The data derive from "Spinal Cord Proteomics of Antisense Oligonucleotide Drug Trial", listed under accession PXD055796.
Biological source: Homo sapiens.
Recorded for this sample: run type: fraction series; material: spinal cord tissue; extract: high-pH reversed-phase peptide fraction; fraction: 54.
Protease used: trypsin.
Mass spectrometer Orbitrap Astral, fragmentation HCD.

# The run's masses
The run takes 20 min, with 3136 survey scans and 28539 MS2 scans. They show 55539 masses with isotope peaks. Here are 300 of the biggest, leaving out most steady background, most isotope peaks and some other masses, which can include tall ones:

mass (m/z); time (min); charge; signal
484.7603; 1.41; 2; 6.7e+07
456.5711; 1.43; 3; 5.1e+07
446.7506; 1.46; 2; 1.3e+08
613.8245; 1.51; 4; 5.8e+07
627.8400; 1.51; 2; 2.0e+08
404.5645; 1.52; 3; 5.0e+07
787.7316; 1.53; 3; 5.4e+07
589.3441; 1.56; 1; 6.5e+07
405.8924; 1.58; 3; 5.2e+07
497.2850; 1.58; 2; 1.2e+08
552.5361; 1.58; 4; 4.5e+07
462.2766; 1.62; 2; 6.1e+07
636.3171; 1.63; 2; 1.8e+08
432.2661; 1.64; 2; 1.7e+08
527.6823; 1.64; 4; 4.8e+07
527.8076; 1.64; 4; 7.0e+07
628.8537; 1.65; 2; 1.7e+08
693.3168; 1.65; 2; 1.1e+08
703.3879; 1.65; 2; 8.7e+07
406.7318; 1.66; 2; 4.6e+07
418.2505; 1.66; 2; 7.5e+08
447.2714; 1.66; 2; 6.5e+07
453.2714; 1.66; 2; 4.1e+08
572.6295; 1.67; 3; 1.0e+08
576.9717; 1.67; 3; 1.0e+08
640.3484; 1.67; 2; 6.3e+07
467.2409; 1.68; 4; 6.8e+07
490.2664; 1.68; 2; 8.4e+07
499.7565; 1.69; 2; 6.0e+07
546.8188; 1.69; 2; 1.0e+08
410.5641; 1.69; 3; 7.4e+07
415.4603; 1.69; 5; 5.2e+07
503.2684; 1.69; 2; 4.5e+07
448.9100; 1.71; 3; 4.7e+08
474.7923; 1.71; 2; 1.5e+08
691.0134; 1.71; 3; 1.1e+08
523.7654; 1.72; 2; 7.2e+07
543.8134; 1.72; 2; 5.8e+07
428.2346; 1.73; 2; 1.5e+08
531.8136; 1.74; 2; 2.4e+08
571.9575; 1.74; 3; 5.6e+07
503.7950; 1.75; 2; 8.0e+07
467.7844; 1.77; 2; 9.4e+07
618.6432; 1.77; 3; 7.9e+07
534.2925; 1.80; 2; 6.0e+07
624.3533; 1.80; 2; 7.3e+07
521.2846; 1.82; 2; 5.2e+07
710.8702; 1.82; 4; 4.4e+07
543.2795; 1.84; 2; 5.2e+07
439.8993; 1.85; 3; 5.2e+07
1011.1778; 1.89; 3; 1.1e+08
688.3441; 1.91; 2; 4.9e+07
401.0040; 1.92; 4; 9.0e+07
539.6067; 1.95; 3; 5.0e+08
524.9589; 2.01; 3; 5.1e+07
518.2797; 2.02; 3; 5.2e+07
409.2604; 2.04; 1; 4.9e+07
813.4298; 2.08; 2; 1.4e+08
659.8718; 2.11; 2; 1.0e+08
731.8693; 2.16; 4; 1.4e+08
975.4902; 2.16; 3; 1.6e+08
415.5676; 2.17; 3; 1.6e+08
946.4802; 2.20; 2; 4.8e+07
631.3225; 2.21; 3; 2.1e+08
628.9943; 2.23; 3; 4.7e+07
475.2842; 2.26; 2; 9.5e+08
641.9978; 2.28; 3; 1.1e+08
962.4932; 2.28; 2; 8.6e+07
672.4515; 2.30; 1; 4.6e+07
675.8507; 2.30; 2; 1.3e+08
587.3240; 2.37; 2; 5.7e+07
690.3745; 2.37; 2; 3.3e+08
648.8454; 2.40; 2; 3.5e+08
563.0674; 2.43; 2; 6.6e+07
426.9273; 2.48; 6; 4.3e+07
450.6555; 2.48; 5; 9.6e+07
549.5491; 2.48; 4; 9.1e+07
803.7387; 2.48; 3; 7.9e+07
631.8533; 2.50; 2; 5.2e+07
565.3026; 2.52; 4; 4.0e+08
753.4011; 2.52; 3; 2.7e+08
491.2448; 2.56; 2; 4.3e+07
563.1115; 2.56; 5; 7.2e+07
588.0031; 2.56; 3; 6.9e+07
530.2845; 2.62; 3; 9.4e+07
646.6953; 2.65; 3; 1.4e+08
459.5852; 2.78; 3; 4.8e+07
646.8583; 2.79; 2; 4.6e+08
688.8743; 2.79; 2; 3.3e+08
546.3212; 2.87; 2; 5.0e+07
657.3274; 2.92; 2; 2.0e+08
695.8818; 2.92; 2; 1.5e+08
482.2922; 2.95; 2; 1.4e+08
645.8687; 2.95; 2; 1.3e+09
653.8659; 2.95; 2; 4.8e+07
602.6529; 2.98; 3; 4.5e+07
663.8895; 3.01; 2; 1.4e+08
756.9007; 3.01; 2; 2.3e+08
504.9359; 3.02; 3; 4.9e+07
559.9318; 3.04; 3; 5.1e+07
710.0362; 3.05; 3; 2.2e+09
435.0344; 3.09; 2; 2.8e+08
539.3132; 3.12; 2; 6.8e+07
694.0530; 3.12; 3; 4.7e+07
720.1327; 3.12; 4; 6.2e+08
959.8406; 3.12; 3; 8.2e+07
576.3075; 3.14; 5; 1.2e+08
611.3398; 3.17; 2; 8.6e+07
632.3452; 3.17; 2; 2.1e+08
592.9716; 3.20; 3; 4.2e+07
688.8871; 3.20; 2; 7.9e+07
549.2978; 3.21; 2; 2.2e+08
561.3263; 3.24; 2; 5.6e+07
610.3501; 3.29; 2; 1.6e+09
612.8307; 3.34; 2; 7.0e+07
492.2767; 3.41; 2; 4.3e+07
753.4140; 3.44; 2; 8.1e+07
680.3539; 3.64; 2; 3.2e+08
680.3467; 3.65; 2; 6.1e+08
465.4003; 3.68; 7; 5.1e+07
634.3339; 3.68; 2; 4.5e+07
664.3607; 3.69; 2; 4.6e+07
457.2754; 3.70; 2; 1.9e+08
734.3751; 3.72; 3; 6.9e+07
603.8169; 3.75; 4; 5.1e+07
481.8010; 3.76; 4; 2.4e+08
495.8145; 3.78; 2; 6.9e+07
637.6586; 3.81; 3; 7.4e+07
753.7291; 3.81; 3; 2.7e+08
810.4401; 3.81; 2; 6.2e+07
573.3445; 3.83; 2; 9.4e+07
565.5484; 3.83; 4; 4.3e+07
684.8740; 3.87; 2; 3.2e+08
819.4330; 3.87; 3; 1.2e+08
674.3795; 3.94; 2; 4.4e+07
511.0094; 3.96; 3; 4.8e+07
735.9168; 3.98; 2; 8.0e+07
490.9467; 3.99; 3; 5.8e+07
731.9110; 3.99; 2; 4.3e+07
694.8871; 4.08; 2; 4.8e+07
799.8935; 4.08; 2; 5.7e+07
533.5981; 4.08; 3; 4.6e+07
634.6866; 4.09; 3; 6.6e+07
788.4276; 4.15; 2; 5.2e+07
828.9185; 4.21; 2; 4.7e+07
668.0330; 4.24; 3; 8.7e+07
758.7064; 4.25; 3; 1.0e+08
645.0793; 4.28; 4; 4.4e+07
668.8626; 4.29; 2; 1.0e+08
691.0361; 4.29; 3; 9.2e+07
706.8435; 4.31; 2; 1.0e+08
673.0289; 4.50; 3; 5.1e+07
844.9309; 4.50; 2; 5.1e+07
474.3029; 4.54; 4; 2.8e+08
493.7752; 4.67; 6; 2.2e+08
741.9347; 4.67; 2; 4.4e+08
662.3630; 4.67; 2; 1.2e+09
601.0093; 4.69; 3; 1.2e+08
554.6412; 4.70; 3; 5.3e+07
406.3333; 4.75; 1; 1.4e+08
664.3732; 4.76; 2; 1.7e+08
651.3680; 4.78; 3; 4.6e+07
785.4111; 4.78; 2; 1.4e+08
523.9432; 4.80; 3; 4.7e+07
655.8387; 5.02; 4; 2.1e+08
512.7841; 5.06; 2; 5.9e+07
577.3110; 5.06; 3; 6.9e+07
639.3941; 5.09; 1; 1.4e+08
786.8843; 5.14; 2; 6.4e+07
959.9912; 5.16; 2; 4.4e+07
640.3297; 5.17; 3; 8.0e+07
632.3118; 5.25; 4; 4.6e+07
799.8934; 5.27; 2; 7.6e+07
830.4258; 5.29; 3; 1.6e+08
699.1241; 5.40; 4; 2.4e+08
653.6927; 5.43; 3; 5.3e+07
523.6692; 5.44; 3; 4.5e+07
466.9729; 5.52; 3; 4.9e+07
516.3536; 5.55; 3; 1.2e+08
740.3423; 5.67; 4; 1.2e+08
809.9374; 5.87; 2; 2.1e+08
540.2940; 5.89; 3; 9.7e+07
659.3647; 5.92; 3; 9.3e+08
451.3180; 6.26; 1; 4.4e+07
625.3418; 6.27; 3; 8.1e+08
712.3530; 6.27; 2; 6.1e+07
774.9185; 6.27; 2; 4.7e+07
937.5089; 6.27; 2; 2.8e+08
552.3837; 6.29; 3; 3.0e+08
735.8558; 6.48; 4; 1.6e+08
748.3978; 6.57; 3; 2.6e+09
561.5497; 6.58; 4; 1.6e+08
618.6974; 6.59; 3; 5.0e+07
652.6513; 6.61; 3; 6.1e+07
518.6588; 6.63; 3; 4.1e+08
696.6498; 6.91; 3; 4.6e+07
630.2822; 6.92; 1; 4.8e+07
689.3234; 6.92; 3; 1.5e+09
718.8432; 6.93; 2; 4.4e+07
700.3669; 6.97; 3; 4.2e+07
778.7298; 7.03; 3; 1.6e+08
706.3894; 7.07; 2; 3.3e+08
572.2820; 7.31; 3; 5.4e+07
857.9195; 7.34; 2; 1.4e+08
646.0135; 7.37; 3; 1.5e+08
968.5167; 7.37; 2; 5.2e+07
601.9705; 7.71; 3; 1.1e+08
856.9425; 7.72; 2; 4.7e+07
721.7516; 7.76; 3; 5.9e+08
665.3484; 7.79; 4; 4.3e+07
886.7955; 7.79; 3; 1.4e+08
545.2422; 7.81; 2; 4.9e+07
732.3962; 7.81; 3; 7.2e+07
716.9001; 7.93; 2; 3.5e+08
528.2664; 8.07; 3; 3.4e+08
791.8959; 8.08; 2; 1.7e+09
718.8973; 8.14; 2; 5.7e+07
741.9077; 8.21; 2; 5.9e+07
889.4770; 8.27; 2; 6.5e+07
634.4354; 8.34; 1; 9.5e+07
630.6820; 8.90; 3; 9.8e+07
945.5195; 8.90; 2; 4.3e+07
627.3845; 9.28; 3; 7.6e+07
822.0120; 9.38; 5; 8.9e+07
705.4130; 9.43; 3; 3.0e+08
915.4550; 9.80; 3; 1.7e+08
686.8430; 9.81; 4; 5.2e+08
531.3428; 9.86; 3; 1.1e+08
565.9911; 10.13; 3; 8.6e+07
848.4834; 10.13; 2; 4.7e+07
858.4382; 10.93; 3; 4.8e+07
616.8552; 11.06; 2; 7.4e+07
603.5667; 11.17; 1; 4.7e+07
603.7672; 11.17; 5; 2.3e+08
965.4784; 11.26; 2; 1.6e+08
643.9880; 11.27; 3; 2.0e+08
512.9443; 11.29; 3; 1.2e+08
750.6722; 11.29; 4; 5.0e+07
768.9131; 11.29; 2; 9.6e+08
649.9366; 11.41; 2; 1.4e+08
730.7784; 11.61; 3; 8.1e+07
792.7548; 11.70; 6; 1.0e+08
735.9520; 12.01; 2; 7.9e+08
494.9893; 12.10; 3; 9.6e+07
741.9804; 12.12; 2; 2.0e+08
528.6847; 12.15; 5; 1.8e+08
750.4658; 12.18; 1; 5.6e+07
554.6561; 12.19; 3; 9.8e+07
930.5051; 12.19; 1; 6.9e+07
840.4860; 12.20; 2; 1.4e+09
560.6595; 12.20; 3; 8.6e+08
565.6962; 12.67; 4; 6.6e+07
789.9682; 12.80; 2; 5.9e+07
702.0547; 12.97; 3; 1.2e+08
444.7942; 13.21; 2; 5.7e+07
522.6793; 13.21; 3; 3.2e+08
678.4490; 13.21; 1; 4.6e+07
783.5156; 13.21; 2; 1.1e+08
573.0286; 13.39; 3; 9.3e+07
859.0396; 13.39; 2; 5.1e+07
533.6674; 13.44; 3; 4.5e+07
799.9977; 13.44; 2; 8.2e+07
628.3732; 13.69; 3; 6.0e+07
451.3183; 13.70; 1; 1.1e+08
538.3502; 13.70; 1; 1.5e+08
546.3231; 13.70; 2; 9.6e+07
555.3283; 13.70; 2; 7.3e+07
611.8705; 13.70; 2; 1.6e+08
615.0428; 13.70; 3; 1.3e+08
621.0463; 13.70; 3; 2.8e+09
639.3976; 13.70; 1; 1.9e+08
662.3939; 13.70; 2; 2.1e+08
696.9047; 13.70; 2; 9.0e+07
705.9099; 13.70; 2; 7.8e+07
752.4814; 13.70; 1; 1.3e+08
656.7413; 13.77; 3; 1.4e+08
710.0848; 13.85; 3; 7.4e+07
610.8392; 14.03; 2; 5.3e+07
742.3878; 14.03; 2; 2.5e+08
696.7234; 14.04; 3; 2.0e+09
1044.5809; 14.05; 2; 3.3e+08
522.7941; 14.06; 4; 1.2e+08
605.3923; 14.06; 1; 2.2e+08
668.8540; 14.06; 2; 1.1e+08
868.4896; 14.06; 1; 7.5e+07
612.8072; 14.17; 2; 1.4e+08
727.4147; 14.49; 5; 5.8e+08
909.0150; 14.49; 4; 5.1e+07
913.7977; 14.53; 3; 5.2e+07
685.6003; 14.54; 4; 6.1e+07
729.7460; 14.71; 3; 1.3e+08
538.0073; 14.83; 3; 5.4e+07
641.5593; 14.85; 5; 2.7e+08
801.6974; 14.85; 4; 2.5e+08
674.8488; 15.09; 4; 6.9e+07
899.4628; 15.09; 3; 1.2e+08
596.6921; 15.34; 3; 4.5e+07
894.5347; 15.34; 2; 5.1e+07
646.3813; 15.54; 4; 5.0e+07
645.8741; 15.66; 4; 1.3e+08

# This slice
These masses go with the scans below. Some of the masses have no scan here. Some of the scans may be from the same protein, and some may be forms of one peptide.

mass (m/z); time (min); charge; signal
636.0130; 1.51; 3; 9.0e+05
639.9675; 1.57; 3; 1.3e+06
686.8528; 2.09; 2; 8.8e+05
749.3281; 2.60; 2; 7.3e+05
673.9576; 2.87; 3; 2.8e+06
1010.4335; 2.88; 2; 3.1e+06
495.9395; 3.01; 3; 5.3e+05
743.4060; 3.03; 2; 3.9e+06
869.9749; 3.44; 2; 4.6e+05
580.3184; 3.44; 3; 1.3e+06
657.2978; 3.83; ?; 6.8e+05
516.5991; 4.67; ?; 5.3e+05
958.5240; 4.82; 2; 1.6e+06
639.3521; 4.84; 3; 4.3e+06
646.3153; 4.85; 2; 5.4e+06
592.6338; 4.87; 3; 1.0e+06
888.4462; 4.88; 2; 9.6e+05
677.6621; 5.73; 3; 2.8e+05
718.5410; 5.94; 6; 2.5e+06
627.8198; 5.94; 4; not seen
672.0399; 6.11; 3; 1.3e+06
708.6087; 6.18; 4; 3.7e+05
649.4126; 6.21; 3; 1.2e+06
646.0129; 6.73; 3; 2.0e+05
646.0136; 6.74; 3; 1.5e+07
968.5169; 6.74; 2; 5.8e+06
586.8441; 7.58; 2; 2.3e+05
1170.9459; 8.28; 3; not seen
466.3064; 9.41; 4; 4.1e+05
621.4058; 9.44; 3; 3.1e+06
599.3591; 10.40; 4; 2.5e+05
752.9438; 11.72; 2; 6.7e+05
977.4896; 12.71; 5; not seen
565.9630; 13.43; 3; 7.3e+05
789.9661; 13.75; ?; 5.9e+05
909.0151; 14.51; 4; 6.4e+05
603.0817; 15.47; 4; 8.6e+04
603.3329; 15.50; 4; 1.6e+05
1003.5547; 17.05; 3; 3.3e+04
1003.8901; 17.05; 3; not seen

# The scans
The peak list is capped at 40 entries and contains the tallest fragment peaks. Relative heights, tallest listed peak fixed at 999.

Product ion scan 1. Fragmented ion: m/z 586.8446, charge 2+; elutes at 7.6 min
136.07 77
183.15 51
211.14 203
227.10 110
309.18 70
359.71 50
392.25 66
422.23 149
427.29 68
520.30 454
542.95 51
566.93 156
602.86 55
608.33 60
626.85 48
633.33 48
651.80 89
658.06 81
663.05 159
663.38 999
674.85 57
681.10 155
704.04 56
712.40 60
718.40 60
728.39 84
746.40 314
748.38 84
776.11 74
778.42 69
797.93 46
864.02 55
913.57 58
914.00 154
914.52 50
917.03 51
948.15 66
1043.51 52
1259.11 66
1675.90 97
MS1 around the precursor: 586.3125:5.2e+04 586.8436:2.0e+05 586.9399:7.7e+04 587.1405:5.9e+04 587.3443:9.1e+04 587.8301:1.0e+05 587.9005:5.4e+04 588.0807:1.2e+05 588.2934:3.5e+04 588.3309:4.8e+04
Peptide: [TMTpro]-SQPEPLVV (prob. 50%)
Source protein: Methanethiol oxidase (SELENBP1, Q13228), if the peptide is right
Matched peaks:
- 392.25: b1
- 427.29: y4
- 520.30: b2
- 718.40: a4
- 728.39: b4-H2O
- 746.40: b4

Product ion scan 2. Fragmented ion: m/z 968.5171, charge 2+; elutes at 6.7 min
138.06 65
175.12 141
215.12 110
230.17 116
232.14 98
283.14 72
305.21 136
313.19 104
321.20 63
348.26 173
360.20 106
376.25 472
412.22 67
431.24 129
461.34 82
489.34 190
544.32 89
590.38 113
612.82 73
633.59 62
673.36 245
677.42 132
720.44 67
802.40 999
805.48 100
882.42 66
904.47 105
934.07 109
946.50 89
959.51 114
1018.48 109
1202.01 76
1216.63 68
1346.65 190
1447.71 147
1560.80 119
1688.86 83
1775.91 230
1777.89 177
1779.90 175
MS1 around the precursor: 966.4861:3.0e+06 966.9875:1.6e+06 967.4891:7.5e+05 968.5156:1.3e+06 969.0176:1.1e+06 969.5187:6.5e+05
Peptide: [TMTpro]-ALTSQLTDEELAQGR (prob. 99%)
Source protein: NAD-dependent malic enzyme, mitochondrial (ME2, P23368)
Matched peaks:
- 175.12: y1
- 215.12: y2-NH3
- 232.14: y2
- 305.21: cleaved tag
- 313.19: internal-LAQ
- 348.26: a1
- 360.20: y3
- 376.25: b1
- 431.24: y4
- 461.34: a2
- 489.34: b2
- 544.32: y5
- 590.38: b3
- 673.36: y6
- 677.42: b4
- 802.40: y7
- 805.48: b5
- 959.51: p-H2O^2+
- 1018.48: y9
- 1346.65: y12
- 1447.71: y13
- 1560.80: y14

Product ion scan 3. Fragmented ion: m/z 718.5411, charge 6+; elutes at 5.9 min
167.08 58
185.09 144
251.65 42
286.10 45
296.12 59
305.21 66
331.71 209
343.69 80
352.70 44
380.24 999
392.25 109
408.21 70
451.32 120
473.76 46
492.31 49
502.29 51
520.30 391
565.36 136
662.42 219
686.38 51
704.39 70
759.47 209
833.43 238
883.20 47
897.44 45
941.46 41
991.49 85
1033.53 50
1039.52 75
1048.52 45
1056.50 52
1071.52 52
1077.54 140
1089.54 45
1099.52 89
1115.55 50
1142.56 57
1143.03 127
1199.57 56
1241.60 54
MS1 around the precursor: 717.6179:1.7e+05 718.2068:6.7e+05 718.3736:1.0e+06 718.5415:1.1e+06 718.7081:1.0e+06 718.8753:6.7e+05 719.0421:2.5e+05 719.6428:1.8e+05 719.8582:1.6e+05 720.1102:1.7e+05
Peptide: [TMTpro]-LFPPSADYPDLRK[TMTpro]HN[Deamidated]NC[Carbamidomethyl]MAEC[Carbamidomethyl]LTPAIYAK[TMTpro] (prob. 15%); alternatively [TMTpro]-LFPPSADYPDLRK[TMTpro]HNN[Deamidated]C[Carbamidomethyl]MAEC[Carbamidomethyl]LTPAIYAK[TMTpro] (prob. 15%); alternatively [TMTpro]-SSLQYHHTLHTGEK[TMTpro]PYTC[Carbamidomethyl]NEC[Carbamidomethyl]GK[TMTpro]VFSRR as its M+1 isotope (prob. 5%)
Source protein: Creatine kinase S-type, mitochondrial (CKMT2, P17540), if the peptide is right
Matched peaks (first sequence):
- 305.21: cleaved tag
- 451.32: y1
- 565.36: b2
- 662.42: b3
- 759.47: b4
- 1099.52: y16^2+

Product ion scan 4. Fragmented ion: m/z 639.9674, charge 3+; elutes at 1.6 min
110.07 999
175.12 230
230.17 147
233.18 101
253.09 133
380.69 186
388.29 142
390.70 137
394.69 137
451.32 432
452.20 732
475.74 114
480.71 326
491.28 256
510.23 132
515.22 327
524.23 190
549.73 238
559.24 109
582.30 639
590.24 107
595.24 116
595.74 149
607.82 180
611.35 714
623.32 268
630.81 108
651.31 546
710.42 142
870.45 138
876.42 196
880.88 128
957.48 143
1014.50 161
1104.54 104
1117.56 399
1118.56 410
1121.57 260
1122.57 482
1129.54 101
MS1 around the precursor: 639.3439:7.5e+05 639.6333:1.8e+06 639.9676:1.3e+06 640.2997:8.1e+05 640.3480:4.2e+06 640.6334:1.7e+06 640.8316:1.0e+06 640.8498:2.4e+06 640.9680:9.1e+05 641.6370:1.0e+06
Peptide: [TMTpro]-GEC[Carbamidomethyl]HDGSC[Carbamidomethyl]VC[Carbamidomethyl]K[TMTpro] as its M+1 isotope (prob. 99%)
Source protein: Tenascin-X (TNXB, P22105)
Matched peaks:
- 110.07: Imm-H
- 253.09: internal-HD
- 394.69: b4^2+
- 451.32: y1
- 452.20: b5^2+
- 480.71: b6^2+
- 491.28: b2
- 515.22: b7-H2O^2+
- 524.23: b7^2+
- 595.24: b8-H2O^2+
- 595.74: b8-H2O^2+ isotope
- 611.35: y2
- 623.32: a3
- 651.31: b3
- 710.42: y3
- 870.45: y4
- 957.48: y5
- 1014.50: y6

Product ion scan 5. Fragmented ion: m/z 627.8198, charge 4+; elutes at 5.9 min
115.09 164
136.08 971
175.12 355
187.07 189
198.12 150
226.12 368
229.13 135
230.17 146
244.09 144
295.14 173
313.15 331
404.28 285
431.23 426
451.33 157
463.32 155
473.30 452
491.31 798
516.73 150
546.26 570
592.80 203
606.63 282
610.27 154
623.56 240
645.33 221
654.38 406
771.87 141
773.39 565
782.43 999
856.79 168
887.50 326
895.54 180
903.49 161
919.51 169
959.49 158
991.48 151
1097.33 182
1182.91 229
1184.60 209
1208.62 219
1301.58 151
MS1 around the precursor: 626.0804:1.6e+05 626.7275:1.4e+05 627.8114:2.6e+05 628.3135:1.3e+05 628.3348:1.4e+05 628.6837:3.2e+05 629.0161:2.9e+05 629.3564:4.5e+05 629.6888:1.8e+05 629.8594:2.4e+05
Peptide: [TMTpro]-VSYQLADGGEPQSVQVDGQAR (prob. 99%)
Source protein: Tenascin-X (TNXB, P22105)
Matched peaks:
- 136.08: Imm-Y
- 175.12: y1
- 187.07: internal-AD
- 198.12: internal-PQ-CO
- 226.12: internal-PQ
- 229.13: y2-NH3
- 244.09: internal-ADG
- 295.14: internal-PQS-H2O
- 313.15: internal-PQS
- 404.28: b1
- 431.23: y4
- 463.32: a2
- 473.30: b2-H2O
- 491.31: b2
- 546.26: y5
- 592.80: y11^2+
- 623.56: p-NH3^4+
- 645.33: y6
- 654.38: b3
- 771.87: y15^2+
- 773.39: y7
- 782.43: b4
- 959.49: y9
- 1184.60: y11

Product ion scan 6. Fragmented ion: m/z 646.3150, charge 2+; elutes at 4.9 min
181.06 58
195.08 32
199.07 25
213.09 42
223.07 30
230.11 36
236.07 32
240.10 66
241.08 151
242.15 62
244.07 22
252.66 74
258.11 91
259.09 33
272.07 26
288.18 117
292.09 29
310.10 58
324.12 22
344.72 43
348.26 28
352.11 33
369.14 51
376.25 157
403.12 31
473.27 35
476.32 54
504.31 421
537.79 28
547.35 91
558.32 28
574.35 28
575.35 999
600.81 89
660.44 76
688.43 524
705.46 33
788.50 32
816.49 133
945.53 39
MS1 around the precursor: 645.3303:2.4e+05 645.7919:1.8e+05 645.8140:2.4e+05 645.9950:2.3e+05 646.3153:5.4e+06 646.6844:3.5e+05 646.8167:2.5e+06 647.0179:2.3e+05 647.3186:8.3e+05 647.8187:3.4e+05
Peptide: unidentified

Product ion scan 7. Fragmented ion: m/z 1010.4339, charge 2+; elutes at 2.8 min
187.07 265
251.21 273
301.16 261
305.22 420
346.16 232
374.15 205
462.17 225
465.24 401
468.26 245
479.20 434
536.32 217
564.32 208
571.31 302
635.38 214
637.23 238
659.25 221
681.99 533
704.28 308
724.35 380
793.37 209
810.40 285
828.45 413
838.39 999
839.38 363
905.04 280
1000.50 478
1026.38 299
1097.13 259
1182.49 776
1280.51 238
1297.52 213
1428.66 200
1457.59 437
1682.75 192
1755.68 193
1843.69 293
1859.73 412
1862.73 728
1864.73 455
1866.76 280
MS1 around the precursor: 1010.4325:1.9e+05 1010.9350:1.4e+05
Peptide: [TMTpro]-C[Carbamidomethyl]VC[Carbamidomethyl]NPGFTGEDC[Carbamidomethyl]GSR (prob. 90%)
Source protein: Tenascin-X (TNXB, P22105)
Matched peaks:
- 301.16: y3-H2O
- 305.22: cleaved tag
- 374.15: internal-VC[Carbamidomethyl]N
- 462.17: y4-NH3
- 465.24: b1
- 479.20: y4
- 536.32: a2
- 564.32: b2
- 724.35: b3
- 838.39: b4
- 1182.49: y11

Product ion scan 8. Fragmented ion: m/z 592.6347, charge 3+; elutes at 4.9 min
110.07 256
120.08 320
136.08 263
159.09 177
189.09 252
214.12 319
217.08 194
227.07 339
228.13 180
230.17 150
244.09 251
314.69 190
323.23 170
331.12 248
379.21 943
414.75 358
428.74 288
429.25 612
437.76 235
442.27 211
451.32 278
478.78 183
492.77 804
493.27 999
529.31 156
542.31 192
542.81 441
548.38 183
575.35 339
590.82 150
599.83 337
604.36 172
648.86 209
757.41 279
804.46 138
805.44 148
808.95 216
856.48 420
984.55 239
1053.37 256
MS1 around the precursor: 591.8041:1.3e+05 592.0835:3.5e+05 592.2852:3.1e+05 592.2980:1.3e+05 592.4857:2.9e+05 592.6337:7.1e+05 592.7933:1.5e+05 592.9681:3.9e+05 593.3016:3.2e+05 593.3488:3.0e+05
Peptide: [TMTpro]-HSVEVQVNVMSEN (prob. 99%)
Source protein: Cytosolic acyl coenzyme A thioester hydrolase (ACOT7, O00154)
Matched peaks:
- 110.07: Imm-H
- 244.09: y2-H2O
- 314.69: b3^2+
- 331.12: y3-H2O
- 379.21: b4^2+
- 428.74: b5^2+
- 442.27: b1
- 492.77: b6^2+
- 493.27: b6^2+ isotope
- 529.31: b2
- 542.31: b7^2+
- 590.82: b8-NH3^2+
- 648.86: b9^2+
- 757.41: b4
- 856.48: b5
- 984.55: b6

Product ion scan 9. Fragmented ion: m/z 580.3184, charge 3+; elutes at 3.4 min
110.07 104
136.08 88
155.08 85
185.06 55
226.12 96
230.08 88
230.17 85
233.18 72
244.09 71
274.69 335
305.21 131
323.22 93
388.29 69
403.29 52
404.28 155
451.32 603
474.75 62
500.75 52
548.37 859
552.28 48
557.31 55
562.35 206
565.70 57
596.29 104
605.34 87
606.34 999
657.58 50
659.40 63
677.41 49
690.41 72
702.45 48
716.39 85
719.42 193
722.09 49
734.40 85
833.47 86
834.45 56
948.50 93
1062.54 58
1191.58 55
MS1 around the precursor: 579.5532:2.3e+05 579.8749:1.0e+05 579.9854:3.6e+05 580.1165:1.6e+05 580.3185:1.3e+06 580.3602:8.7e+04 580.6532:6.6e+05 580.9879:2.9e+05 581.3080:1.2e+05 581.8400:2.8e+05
Peptide: [TMTpro]-VSDINDNEPK[TMTpro] (prob. 99%)
Source protein: Cadherin-19 (CDH19, Q9H159)
Matched peaks:
- 230.08: internal-ND
- 244.09: internal-NE
- 274.69: y2^2+
- 305.21: cleaved tag
- 404.28: b1
- 451.32: y1
- 548.37: y2
- 606.34: b3
- 659.40: y3-H2O
- 677.41: y3
- 719.42: b4
- 833.47: b5
- 948.50: b6
- 1062.54: b7
- 1191.58: b8

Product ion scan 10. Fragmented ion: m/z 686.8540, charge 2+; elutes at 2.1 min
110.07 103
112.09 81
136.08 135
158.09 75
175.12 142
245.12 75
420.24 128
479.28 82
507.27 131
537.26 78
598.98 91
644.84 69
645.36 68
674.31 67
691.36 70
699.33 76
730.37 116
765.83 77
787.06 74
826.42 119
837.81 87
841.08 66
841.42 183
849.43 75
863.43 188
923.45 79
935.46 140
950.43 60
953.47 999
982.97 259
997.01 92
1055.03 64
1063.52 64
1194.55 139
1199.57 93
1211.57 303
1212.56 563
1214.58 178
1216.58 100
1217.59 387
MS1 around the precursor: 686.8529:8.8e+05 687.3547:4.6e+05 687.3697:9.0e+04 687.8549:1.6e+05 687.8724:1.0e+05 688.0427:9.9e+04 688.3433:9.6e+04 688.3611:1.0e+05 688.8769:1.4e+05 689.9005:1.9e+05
Peptide: [TMTpro]-DSPSYGSLSR (prob. 90%)
Source protein: Splicing regulator ARVCF (ARVCF, O00192)
Matched peaks:
- 112.09: Imm-R-NH3
- 136.08: Imm-Y
- 158.09: y1-NH3
- 175.12: y1
- 245.12: y2-NH3
- 420.24: b1
- 479.28: a2
- 507.27: b2
- 691.36: b4
- 935.46: y9-H2O
- 953.47: y9

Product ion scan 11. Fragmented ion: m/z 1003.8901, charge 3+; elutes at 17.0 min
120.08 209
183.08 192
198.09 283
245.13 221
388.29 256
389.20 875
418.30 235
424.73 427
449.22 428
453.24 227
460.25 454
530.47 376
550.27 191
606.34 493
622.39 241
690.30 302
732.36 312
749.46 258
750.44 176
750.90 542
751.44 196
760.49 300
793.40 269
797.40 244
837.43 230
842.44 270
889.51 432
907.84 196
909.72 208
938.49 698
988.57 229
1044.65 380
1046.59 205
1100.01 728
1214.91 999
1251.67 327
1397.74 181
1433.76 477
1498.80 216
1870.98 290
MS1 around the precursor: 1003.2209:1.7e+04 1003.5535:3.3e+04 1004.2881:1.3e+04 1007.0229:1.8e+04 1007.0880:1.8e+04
Peptide: [TMTpro]-DVSGNAAFLAFTPFGFVVLQGNK[TMTpro] as its M+2 isotope (prob. 60%)
Source protein: FERM domain-containing protein 5 (FRMD5, Q7Z6J6), if the peptide is right
Matched peaks:
- 120.08: Imm-F
- 606.34: b3
- 622.39: y3
- 750.44: y4
- 751.44: y4 isotope
- 1044.65: y7-NH3
- 1397.74: b11
- 1498.80: b12

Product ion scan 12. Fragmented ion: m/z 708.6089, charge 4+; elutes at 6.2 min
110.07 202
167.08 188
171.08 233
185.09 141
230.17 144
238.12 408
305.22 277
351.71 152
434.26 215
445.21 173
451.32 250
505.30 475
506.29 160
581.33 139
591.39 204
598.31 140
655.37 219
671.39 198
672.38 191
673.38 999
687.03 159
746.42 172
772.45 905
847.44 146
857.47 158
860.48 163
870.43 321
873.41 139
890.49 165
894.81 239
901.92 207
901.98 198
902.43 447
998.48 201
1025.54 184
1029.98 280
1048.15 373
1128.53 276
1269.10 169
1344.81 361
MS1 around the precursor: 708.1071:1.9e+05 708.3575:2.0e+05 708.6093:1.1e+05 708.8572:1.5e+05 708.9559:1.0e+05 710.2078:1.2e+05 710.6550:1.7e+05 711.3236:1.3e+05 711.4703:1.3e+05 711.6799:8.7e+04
Peptide: [TMTpro]-EAPAVPSAPPSYEEATSGEGM[Oxidation]K[TMTpro] as its M+2 isotope (prob. 80%)
Source protein: Protein lifeguard 2 (FAIM2, Q9BWQ8), if the peptide is right
Matched peaks:
- 305.22: cleaved tag
- 434.26: b1
- 445.21: internal-PPSY
- 451.32: y1
- 505.30: b2
- 581.33: y2-NH3
- 655.37: y3
- 673.38: b4
- 772.45: b5
- 901.92: y14^2+
- 902.43: y14^2+ isotope

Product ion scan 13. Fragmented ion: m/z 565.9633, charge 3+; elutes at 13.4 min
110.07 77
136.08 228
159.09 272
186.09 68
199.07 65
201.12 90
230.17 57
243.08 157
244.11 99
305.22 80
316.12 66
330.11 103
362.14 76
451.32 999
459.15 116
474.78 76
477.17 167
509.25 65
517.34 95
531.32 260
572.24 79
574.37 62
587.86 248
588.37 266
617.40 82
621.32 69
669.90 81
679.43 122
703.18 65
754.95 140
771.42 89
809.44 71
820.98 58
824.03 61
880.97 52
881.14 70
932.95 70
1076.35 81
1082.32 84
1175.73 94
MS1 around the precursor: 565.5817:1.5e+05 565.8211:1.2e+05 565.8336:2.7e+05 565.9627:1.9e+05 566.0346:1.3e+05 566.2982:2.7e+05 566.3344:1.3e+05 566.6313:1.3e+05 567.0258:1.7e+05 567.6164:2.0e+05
Peptide: [Acetyl]-SMTDLLNAEDIK[TMTpro] (prob. 90%)
Source protein: Parvalbumin alpha (PVALB, P20472)
Matched peaks:
- 243.08: b2-H2O
- 305.22: cleaved tag
- 362.14: b3
- 451.32: y1
- 459.15: b4-H2O
- 477.17: b4
- 572.24: b5-H2O
- 679.43: y3

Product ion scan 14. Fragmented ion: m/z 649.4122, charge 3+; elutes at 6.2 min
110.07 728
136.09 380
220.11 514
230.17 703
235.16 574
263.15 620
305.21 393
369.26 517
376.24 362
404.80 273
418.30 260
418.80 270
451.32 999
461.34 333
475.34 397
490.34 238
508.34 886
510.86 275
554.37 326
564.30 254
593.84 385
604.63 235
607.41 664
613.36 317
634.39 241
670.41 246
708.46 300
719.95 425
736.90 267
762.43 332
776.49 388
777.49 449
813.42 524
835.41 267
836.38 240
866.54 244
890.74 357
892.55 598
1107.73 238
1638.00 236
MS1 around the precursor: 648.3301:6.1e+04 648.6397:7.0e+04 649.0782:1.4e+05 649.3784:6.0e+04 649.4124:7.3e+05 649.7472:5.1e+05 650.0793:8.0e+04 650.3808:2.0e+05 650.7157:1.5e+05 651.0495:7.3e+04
Peptide: [TMTpro]-K[TMTpro]VIASMTVGK[TMTpro] (prob. 99%)
Source protein: AP-1 complex subunit beta-1 (AP1B1, Q10567)
Matched peaks:
- 305.21: cleaved tag
- 369.26: b1^2+
- 418.80: b2^2+
- 451.32: y1
- 475.34: b3^2+
- 508.34: y2
- 510.86: b4^2+
- 554.37: b5^2+
- 607.41: y3
- 670.41: b7^2+
- 708.46: y4
- 719.95: b8^2+
- 1107.73: b5

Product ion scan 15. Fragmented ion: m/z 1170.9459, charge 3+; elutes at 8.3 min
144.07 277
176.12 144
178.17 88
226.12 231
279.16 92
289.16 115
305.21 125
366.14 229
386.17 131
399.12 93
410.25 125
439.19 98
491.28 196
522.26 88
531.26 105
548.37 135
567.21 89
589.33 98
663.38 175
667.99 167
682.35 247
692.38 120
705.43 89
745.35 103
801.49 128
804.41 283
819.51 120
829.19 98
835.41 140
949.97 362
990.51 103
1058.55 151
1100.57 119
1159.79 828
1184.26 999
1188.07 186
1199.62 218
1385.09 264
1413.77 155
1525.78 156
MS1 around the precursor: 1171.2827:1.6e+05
Peptide: [TMTpro]-DAQGQPQAVPVAGDENEVTVPGLDPDRK[TMTpro] (prob. 60%)
Source protein: Tenascin-X (TNXB, P22105), if the peptide is right
Matched peaks:
- 305.21: cleaved tag
- 410.25: y4^2+
- 491.28: b2
- 705.43: y3-NH3
- 801.49: y4-H2O
- 804.41: b5
- 819.51: y4
- 1058.55: y17^2+
- 1100.57: b8
- 1199.62: b9

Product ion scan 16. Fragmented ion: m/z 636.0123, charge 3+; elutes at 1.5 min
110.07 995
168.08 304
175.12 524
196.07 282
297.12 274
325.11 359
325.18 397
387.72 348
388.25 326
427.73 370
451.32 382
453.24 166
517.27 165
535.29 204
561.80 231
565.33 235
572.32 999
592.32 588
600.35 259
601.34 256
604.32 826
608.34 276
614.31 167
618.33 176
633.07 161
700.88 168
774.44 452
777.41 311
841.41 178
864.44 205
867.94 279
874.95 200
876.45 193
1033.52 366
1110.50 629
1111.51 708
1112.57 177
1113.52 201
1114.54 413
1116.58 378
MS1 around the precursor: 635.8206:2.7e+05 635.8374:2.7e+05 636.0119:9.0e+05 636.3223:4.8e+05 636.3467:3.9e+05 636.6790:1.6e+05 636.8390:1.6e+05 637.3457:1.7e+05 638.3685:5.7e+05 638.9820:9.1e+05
Peptide: [TMTpro]-GTEGQQQVHGEK[TMTpro] (prob. 80%)
Source protein: Protein lifeguard 2 (FAIM2, Q9BWQ8), if the peptide is right
Matched peaks:
- 110.07: Imm-H
- 387.72: y4^2+
- 451.32: y1
- 592.32: b3
- 774.44: y4
- 777.41: b5
- 1033.52: b7

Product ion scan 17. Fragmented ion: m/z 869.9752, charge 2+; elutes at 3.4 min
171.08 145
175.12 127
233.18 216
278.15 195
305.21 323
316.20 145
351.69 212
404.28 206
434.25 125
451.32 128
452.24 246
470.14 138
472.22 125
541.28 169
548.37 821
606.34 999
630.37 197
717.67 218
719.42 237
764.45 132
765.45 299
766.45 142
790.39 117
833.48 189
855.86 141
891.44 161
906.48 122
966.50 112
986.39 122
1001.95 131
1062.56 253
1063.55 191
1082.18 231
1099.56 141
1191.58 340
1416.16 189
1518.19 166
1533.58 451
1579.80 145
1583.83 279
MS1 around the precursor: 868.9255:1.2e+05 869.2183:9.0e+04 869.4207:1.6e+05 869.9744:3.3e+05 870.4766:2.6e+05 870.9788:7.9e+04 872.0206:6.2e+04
Same neutral mass as scan 9, in a different charge state and at about the same time. Recurring here: scan 9's b1, b3, b4, b8, y1 and y2.
Peptide: [TMTpro]-VSDINDNEPK[TMTpro] (prob. 99%)
Source protein: Cadherin-19 (CDH19, Q9H159)
Matched peaks:
- 305.21: cleaved tag
- 404.28: b1
- 451.32: y1
- 548.37: y2
- 606.34: b3
- 719.42: b4
- 906.48: y5
- 1191.58: b8

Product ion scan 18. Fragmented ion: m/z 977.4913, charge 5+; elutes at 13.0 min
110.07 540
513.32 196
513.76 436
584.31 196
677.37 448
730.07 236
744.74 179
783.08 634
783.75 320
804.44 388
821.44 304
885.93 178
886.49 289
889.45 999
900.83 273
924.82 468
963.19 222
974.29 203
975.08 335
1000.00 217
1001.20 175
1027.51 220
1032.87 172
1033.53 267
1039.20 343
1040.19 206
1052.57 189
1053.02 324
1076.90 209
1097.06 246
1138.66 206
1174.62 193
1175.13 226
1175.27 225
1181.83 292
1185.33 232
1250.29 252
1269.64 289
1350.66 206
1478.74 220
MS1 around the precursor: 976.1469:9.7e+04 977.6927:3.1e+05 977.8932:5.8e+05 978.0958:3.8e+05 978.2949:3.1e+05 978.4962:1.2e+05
Peptide: [TMTpro]-TGEK[TMTpro]PNGSVEPERELDLPVDLDDISEADLDHPDLFQNR (prob. 60%)
Source protein: Secretogranin-2 (SCG2, P13521), if the peptide is right
Matched peaks:
- 110.07: Imm-H
- 513.76: y8^2+
- 677.37: y5
- 744.74: b15^3+
- 783.08: b16^3+
- 804.44: b10^2+
- 889.45: y7

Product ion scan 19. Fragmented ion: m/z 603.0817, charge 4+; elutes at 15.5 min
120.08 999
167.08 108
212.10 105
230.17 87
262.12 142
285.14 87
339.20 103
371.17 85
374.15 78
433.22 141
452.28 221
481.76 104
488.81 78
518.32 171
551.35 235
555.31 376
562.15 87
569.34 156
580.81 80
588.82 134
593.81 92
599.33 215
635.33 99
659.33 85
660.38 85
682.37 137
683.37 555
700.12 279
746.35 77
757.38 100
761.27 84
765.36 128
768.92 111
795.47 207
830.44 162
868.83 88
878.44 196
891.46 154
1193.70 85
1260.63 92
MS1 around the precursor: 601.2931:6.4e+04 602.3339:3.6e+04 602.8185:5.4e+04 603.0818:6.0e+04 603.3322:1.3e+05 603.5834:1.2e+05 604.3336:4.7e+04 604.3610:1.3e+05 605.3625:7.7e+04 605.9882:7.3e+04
Peptide: [TMTpro]-FVPFPAVASANIC[Carbamidomethyl]NVVLMR (prob. 90%)
Source protein: Sideroflexin-5 (SFXN5, Q8TD22)
Matched peaks:
- 120.08: Imm-F
- 339.20: internal-PAVA
- 374.15: internal-C[Carbamidomethyl]NV
- 452.28: b1
- 518.32: y4
- 551.35: b2
- 795.47: b4
- 891.46: y7

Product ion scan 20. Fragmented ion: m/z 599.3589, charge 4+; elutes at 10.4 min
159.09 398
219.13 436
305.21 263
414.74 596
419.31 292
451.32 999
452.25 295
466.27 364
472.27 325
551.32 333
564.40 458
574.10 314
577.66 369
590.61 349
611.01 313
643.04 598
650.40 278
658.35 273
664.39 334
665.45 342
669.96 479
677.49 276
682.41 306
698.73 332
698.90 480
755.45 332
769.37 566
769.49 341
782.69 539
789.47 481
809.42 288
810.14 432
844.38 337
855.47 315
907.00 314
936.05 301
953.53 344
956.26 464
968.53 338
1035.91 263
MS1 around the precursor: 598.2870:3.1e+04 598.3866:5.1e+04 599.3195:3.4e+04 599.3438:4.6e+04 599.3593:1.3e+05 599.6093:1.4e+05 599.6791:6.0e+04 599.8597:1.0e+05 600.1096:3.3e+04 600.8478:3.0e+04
Peptide: [TMTpro]-LLHTPHNPISLAMTLK[TMTpro] (prob. 90%)
Source protein: O-phosphoseryl-tRNA(Sec) selenium transferase (SEPSECS, Q9HD40)
Matched peaks:
- 305.21: cleaved tag
- 451.32: y1
- 472.27: b10^3+
- 564.40: y2
- 611.01: b14^3+
- 664.39: b9^2+
- 665.45: y3
- 698.90: b10-H2O^2+
- 755.45: b11-H2O^2+
- 769.49: b4
- 855.47: y13-NH3^2+
- 907.00: b14-H2O^2+

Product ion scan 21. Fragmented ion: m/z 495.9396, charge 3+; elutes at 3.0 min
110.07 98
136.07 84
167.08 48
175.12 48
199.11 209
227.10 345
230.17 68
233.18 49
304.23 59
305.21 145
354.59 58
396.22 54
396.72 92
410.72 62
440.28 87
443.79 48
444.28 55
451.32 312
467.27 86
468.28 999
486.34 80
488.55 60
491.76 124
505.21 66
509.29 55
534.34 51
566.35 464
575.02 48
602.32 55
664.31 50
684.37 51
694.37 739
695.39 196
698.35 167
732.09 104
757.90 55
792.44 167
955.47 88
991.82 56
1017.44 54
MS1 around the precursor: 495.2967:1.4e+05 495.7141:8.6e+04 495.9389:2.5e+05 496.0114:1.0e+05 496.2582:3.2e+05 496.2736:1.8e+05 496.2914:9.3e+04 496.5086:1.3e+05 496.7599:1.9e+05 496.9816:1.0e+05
Peptide: [TMTpro]-YPEPEDK[TMTpro] (prob. 95%)
Source protein: NAD-dependent malic enzyme, mitochondrial (ME2, P23368)
Matched peaks:
- 136.07: Imm-Y
- 199.11: internal-PE-CO
- 227.10: internal-PE
- 305.21: cleaved tag
- 396.72: y4^2+
- 440.28: a1
- 451.32: y1
- 468.28: b1
- 566.35: y2
- 694.37: b3
- 695.39: y3
- 792.44: y4

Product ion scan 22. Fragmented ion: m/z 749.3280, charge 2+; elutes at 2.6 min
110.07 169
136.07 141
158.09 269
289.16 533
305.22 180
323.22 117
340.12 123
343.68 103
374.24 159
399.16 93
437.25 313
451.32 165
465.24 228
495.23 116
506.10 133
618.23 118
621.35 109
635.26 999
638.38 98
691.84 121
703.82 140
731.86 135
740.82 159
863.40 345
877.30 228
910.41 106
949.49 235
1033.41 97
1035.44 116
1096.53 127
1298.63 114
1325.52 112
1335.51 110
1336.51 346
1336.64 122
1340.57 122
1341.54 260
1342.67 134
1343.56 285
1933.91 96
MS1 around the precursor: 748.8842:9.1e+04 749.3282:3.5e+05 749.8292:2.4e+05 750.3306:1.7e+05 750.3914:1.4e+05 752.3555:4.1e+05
Peptide: [TMTpro]-C[Carbamidomethyl]PWDC[Carbamidomethyl]GEGGR (prob. 50%)
Source protein: Tenascin-X (TNXB, P22105), if the peptide is right
Matched peaks:
- 158.09: y1-NH3
- 289.16: y3
- 305.22: cleaved tag
- 399.16: internal-PWD
- 437.25: a1
- 465.24: b1
- 618.23: y6-NH3
- 635.26: y6
- 740.82: p-NH3^2+
- 863.40: b4
- 1033.41: y9

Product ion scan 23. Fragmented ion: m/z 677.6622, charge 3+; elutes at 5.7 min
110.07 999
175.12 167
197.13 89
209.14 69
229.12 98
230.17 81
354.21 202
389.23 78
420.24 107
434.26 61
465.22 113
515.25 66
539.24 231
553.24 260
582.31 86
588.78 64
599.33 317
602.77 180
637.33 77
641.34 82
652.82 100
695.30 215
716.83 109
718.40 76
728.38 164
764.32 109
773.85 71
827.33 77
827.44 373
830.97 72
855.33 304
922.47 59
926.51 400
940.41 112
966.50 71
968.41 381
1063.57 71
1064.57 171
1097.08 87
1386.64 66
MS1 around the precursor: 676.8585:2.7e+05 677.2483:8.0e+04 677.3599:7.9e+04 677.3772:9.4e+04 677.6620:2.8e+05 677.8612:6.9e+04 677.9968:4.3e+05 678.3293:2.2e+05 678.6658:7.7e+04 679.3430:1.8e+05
Peptide: [TMTpro]-DC[Carbamidomethyl]DC[Carbamidomethyl]LHVVEPMPVR (prob. 99%)
Source protein: Transmembrane protein 9B (TMEM9B, Q9NQ34)
Matched peaks:
- 110.07: Imm-H
- 175.12: y1
- 197.13: internal-PV
- 229.12: internal-VE
- 354.21: y3-NH3
- 420.24: b1
- 553.24: b6^2+
- 582.31: y5-NH3
- 599.33: y5
- 602.77: b7^2+
- 695.30: b3
- 716.83: b9^2+
- 728.38: y6
- 827.33: a4
- 827.44: y7
- 855.33: b4
- 926.51: y8
- 940.41: a5
- 968.41: b5
- 1063.57: y9

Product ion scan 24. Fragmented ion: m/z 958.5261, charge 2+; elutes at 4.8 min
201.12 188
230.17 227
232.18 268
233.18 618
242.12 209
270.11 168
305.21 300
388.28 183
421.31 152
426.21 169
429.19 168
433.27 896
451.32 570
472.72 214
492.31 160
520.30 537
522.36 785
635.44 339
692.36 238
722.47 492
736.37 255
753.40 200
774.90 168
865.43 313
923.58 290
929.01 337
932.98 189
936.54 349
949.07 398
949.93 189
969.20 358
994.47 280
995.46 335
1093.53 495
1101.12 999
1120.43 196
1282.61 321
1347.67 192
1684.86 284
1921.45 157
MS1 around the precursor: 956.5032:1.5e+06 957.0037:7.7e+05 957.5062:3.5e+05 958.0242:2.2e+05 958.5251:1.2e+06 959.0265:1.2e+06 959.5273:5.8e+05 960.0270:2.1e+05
Peptide: [TMTpro]-QSTDEEVTSLAK[TMTpro] (prob. 99%)
Source protein: Transcription elongation factor A protein 1 (TCEA1, P23193)
Matched peaks:
- 305.21: cleaved tag
- 433.27: b1
- 451.32: y1
- 492.31: a2
- 520.30: b2
- 522.36: y2
- 635.44: y3
- 722.47: y4
- 736.37: b4
- 865.43: b5
- 994.47: b6
- 995.46: b6 isotope
- 1093.53: b7

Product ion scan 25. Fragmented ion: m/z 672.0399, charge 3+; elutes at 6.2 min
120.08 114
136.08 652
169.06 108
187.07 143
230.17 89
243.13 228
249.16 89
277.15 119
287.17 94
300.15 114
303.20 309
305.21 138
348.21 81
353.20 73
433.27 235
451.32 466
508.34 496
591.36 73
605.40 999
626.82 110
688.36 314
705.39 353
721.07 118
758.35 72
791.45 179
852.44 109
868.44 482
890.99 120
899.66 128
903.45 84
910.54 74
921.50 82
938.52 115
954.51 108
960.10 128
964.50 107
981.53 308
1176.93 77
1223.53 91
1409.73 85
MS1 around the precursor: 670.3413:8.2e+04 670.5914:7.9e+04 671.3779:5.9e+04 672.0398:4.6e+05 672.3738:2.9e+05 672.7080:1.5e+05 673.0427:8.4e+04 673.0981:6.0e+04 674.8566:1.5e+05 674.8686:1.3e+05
Peptide: [TMTpro]-QR[Deamidated]DYILEGEPGK[TMTpro] (prob. 90%)
Source protein: Signal recognition particle subunit SRP68 (SRP68, Q9UHB9)
Matched peaks:
- 136.08: Imm-Y
- 169.06: internal-EG-H2O
- 187.07: internal-EG
- 243.13: internal-LE
- 249.16: internal-YI-CO
- 277.15: internal-YI
- 287.17: b2-NH3^2+
- 300.15: internal-LEG
- 303.20: y3^2+
- 305.21: cleaved tag
- 353.20: b3^2+
- 433.27: b1
- 451.32: y1
- 508.34: y2
- 605.40: y3
- 688.36: b3-NH3
- 705.39: b3
- 791.45: y5
- 868.44: b4
- 964.50: b5-NH3
- 981.53: b5
- 1409.73: b9

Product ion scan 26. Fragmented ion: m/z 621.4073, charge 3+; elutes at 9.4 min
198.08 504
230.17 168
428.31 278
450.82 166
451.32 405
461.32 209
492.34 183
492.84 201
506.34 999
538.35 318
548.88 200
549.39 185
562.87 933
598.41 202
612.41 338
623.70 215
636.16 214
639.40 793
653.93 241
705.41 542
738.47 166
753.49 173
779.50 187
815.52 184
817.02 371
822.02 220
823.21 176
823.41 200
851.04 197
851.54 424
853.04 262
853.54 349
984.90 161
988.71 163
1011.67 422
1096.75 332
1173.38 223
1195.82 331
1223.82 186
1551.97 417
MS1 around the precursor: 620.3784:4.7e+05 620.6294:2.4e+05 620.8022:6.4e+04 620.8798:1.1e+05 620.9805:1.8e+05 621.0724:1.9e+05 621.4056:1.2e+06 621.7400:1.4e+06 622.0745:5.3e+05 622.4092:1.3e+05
Peptide: [TMTpro]-RPLVLQLVTSK[TMTpro] (prob. 99%)
Source protein: Dynamin-3 (DNM3, Q9UQ16)
Matched peaks:
- 451.32: y1
- 461.32: b1
- 506.34: b6^2+
- 538.35: y2
- 562.87: b7^2+
- 612.41: b8^2+
- 639.40: y3
- 653.93: b9-H2O^2+
- 738.47: y4
- 753.49: b4-NH3
- 851.54: y5
- 1011.67: b6
- 1195.82: a8
- 1223.82: b8

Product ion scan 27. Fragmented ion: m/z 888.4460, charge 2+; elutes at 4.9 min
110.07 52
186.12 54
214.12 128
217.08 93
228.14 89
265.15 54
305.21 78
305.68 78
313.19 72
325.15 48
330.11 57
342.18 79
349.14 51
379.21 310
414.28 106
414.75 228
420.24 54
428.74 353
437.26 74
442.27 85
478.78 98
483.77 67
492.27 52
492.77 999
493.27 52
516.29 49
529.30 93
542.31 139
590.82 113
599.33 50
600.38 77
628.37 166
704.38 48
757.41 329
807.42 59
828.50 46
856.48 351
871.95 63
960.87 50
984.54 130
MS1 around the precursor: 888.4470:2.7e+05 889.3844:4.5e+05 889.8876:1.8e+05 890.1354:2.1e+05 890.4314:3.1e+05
The same neutral mass as scan 8, in a different charge state and at about the same time. The peaks in common include that scan's b1, b2, b4, b5, b6, b6^2+ and b7^2+.
Peptide: [TMTpro]-HSVEVQVNVMSEN (prob. 99%)
Source protein: Cytosolic acyl coenzyme A thioester hydrolase (ACOT7, O00154)
Matched peaks:
- 110.07: Imm-H
- 186.12: internal-VN-CO
- 214.12: internal-VN
- 228.14: internal-VQ
- 305.21: cleaved tag
- 313.19: internal-VNV
- 342.18: internal-QVN
- 349.14: y3
- 414.28: a1
- 442.27: b1
- 483.77: b6-H2O^2+
- 492.77: b6^2+
- 529.30: b2
- 542.31: b7^2+
- 590.82: b8-NH3^2+
- 599.33: b8^2+
- 600.38: a3
- 628.37: b3
- 757.41: b4
- 856.48: b5
- 984.54: b6

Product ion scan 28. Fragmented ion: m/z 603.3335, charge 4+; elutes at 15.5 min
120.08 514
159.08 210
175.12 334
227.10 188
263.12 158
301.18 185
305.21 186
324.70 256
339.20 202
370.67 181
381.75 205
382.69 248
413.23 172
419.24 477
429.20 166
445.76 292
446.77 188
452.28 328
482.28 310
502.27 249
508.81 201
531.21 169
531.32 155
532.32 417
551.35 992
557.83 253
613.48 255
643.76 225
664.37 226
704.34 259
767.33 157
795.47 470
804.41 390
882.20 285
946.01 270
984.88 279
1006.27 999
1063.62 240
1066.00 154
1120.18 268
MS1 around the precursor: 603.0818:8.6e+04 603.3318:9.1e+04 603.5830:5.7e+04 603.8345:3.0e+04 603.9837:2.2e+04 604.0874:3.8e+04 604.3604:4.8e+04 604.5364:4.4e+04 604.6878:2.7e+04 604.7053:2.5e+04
Peptide: [TMTpro]-FVPFPAVASANIC[Carbamidomethyl]NVVLMR as its M+1 isotope (prob. 75%)
Source protein: Sideroflexin-5 (SFXN5, Q8TD22), if the peptide is right
Matched peaks:
- 120.08: Imm-F
- 175.12: y1
- 305.21: cleaved tag
- 419.24: y3
- 452.28: b1
- 551.35: b2
- 795.47: b4

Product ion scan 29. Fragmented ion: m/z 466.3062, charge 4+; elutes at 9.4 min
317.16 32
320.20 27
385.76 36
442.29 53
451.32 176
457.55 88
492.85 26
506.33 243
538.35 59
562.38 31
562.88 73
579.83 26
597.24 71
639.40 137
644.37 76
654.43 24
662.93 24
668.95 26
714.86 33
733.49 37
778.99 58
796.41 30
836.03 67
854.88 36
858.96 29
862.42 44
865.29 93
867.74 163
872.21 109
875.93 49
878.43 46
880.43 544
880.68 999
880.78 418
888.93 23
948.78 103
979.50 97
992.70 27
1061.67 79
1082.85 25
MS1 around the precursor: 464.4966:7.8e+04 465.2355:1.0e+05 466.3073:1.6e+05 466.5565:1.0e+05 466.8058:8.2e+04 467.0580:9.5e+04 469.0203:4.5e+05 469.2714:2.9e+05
The same neutral mass as scan 26, in a different charge state and at about the same time. Shared peaks include that scan's b6^2+, b7^2+, y1, y2 and y3.
Peptide: [TMTpro]-RPLVLQLVTSK[TMTpro] (prob. 99%)
Source protein: Dynamin-3 (DNM3, Q9UQ16)
Matched peaks:
- 320.20: y3^2+
- 385.76: b4^2+
- 451.32: y1
- 506.33: b6^2+
- 538.35: y2
- 562.88: b7^2+
- 639.40: y3
- 654.43: b3-NH3
- 662.93: b9^2+

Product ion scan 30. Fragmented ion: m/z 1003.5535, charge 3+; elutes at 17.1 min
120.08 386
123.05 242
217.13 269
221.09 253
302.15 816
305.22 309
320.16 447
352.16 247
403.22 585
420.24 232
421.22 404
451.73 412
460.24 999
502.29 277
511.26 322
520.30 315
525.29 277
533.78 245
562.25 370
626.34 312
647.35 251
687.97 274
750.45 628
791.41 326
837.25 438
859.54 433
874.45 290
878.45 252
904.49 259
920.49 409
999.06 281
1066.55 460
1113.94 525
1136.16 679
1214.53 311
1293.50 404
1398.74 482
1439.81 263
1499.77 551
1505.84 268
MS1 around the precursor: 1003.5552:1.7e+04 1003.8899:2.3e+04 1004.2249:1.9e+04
Peptide: [TMTpro]-DVSGNAAFLAFTPFGFVVLQGNK[TMTpro] as its M+1 isotope (prob. 60%)
Source protein: FERM domain-containing protein 5 (FRMD5, Q7Z6J6), if the peptide is right
Matched peaks:
- 120.08: Imm-F
- 420.24: b1
- 750.45: y4
- 1066.55: b8

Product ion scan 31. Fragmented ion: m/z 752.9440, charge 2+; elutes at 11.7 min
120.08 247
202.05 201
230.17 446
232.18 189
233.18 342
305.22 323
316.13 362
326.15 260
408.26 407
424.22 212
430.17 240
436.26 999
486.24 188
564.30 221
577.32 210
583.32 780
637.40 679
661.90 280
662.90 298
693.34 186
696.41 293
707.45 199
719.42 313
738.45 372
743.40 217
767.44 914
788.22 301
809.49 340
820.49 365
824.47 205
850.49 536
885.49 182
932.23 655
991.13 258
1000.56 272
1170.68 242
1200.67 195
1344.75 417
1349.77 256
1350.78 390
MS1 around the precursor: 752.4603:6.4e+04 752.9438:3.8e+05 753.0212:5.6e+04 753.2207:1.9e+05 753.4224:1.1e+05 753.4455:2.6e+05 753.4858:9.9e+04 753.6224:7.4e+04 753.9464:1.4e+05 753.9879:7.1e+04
Peptide: [TMTpro]-MFLATWK[TMTpro] (prob. 95%)
Source protein: AP-1 complex subunit beta-1 (AP1B1, Q10567)
Matched peaks:
- 120.08: Imm-F
- 305.22: cleaved tag
- 408.26: a1
- 436.26: b1
- 583.32: b2
- 637.40: y2
- 696.41: b3
- 738.45: y3
- 767.44: b4
- 809.49: y4
- 850.49: b5-H2O

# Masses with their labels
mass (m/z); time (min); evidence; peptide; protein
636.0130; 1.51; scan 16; [TMTpro]-GTEGQQQVHGEK[TMTpro] (uncertain); FAIM2, if the peptide is right
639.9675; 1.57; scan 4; [TMTpro]-GEC[Carbamidomethyl]HDGSC[Carbamidomethyl]VC[Carbamidomethyl]K[TMTpro] as its M+1 isotope; TNXB
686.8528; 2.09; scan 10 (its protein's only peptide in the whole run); [TMTpro]-DSPSYGSLSR; ARVCF (rests on one peptide)
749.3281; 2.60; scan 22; [TMTpro]-C[Carbamidomethyl]PWDC[Carbamidomethyl]GEGGR (only a guess); TNXB, if the peptide is right
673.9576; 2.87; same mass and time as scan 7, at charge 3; [TMTpro]-C[Carbamidomethyl]VC[Carbamidomethyl]NPGFTGEDC[Carbamidomethyl]GSR; TNXB
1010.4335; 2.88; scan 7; [TMTpro]-C[Carbamidomethyl]VC[Carbamidomethyl]NPGFTGEDC[Carbamidomethyl]GSR; TNXB
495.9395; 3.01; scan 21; [TMTpro]-YPEPEDK[TMTpro]; ME2
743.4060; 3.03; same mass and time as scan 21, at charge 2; [TMTpro]-YPEPEDK[TMTpro]; ME2
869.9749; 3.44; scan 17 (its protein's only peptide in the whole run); [TMTpro]-VSDINDNEPK[TMTpro]; CDH19 (rests on one peptide)
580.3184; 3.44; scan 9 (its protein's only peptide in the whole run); [TMTpro]-VSDINDNEPK[TMTpro]; CDH19 (rests on one peptide)
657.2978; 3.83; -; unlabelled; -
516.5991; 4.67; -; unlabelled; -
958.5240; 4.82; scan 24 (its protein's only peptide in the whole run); [TMTpro]-QSTDEEVTSLAK[TMTpro]; TCEA1 (rests on one peptide)
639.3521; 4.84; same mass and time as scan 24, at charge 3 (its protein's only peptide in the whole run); [TMTpro]-QSTDEEVTSLAK[TMTpro]; TCEA1 (rests on one peptide)
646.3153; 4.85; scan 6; unlabelled; -
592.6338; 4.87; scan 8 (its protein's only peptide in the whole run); [TMTpro]-HSVEVQVNVMSEN; ACOT7 (rests on one peptide)
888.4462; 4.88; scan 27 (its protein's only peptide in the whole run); [TMTpro]-HSVEVQVNVMSEN; ACOT7 (rests on one peptide)
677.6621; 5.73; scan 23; [TMTpro]-DC[Carbamidomethyl]DC[Carbamidomethyl]LHVVEPMPVR; TMEM9B
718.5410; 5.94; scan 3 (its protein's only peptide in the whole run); [TMTpro]-LFPPSADYPDLRK[TMTpro]HN[Deamidated]NC[Carbamidomethyl]MAEC[Carbamidomethyl]LTPAIYAK[TMTpro] (only a guess); CKMT2, if the peptide is right (rests on one peptide)
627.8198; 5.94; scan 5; [TMTpro]-VSYQLADGGEPQSVQVDGQAR; TNXB
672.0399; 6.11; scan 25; [TMTpro]-QR[Deamidated]DYILEGEPGK[TMTpro]; SRP68
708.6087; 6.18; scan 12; [TMTpro]-EAPAVPSAPPSYEEATSGEGM[Oxidation]K[TMTpro] as its M+2 isotope (uncertain); FAIM2, if the peptide is right
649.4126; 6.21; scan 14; [TMTpro]-K[TMTpro]VIASMTVGK[TMTpro]; AP1B1
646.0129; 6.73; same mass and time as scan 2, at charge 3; [TMTpro]-ALTSQLTDEELAQGR; ME2
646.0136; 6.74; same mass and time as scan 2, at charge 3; [TMTpro]-ALTSQLTDEELAQGR; ME2
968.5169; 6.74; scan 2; [TMTpro]-ALTSQLTDEELAQGR; ME2
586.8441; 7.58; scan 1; [TMTpro]-SQPEPLVV (only a guess); SELENBP1, if the peptide is right
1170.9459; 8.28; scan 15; [TMTpro]-DAQGQPQAVPVAGDENEVTVPGLDPDRK[TMTpro] (uncertain); TNXB, if the peptide is right
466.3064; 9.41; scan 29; [TMTpro]-RPLVLQLVTSK[TMTpro]; DNM3
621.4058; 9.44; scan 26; [TMTpro]-RPLVLQLVTSK[TMTpro]; DNM3
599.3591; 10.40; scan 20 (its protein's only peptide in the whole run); [TMTpro]-LLHTPHNPISLAMTLK[TMTpro]; SEPSECS (rests on one peptide)
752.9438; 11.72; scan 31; [TMTpro]-MFLATWK[TMTpro]; AP1B1
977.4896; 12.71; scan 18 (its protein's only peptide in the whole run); [TMTpro]-TGEK[TMTpro]PNGSVEPERELDLPVDLDDISEADLDHPDLFQNR (uncertain); SCG2, if the peptide is right (rests on one peptide)
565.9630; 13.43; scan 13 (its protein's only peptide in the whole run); [Acetyl]-SMTDLLNAEDIK[TMTpro]; PVALB (rests on one peptide)
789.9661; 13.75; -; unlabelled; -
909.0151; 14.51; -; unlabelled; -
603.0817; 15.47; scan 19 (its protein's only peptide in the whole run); [TMTpro]-FVPFPAVASANIC[Carbamidomethyl]NVVLMR; SFXN5 (rests on one peptide)
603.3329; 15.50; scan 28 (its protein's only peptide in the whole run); [TMTpro]-FVPFPAVASANIC[Carbamidomethyl]NVVLMR as its M+1 isotope (uncertain); SFXN5, if the peptide is right (rests on one peptide)
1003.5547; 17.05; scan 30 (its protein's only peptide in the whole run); [TMTpro]-DVSGNAAFLAFTPFGFVVLQGNK[TMTpro] as its M+1 isotope (uncertain); FRMD5, if the peptide is right (rests on one peptide)
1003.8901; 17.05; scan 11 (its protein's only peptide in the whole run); [TMTpro]-DVSGNAAFLAFTPFGFVVLQGNK[TMTpro] as its M+2 isotope (uncertain); FRMD5, if the peptide is right (rests on one peptide)

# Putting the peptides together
- Scans 2 and 21: 2 peptides of NAD-dependent malic enzyme, mitochondrial (ME2, P23368). These scans cover residues 497-511 and 543-549 of its 584 residues.
- Scans 4, 5 and 7: 3 peptides of Tenascin-X (TNXB, P22105). These scans cover residues 512-526, 727-737 and 3788-3808 of its 4244 residues. Scans 15 and 22 may belong here too.
- Scans 14 and 31: 2 peptides of AP-1 complex subunit beta-1 (AP1B1, Q10567). These scans cover residues 36-45 and 845-851 of its 949 residues.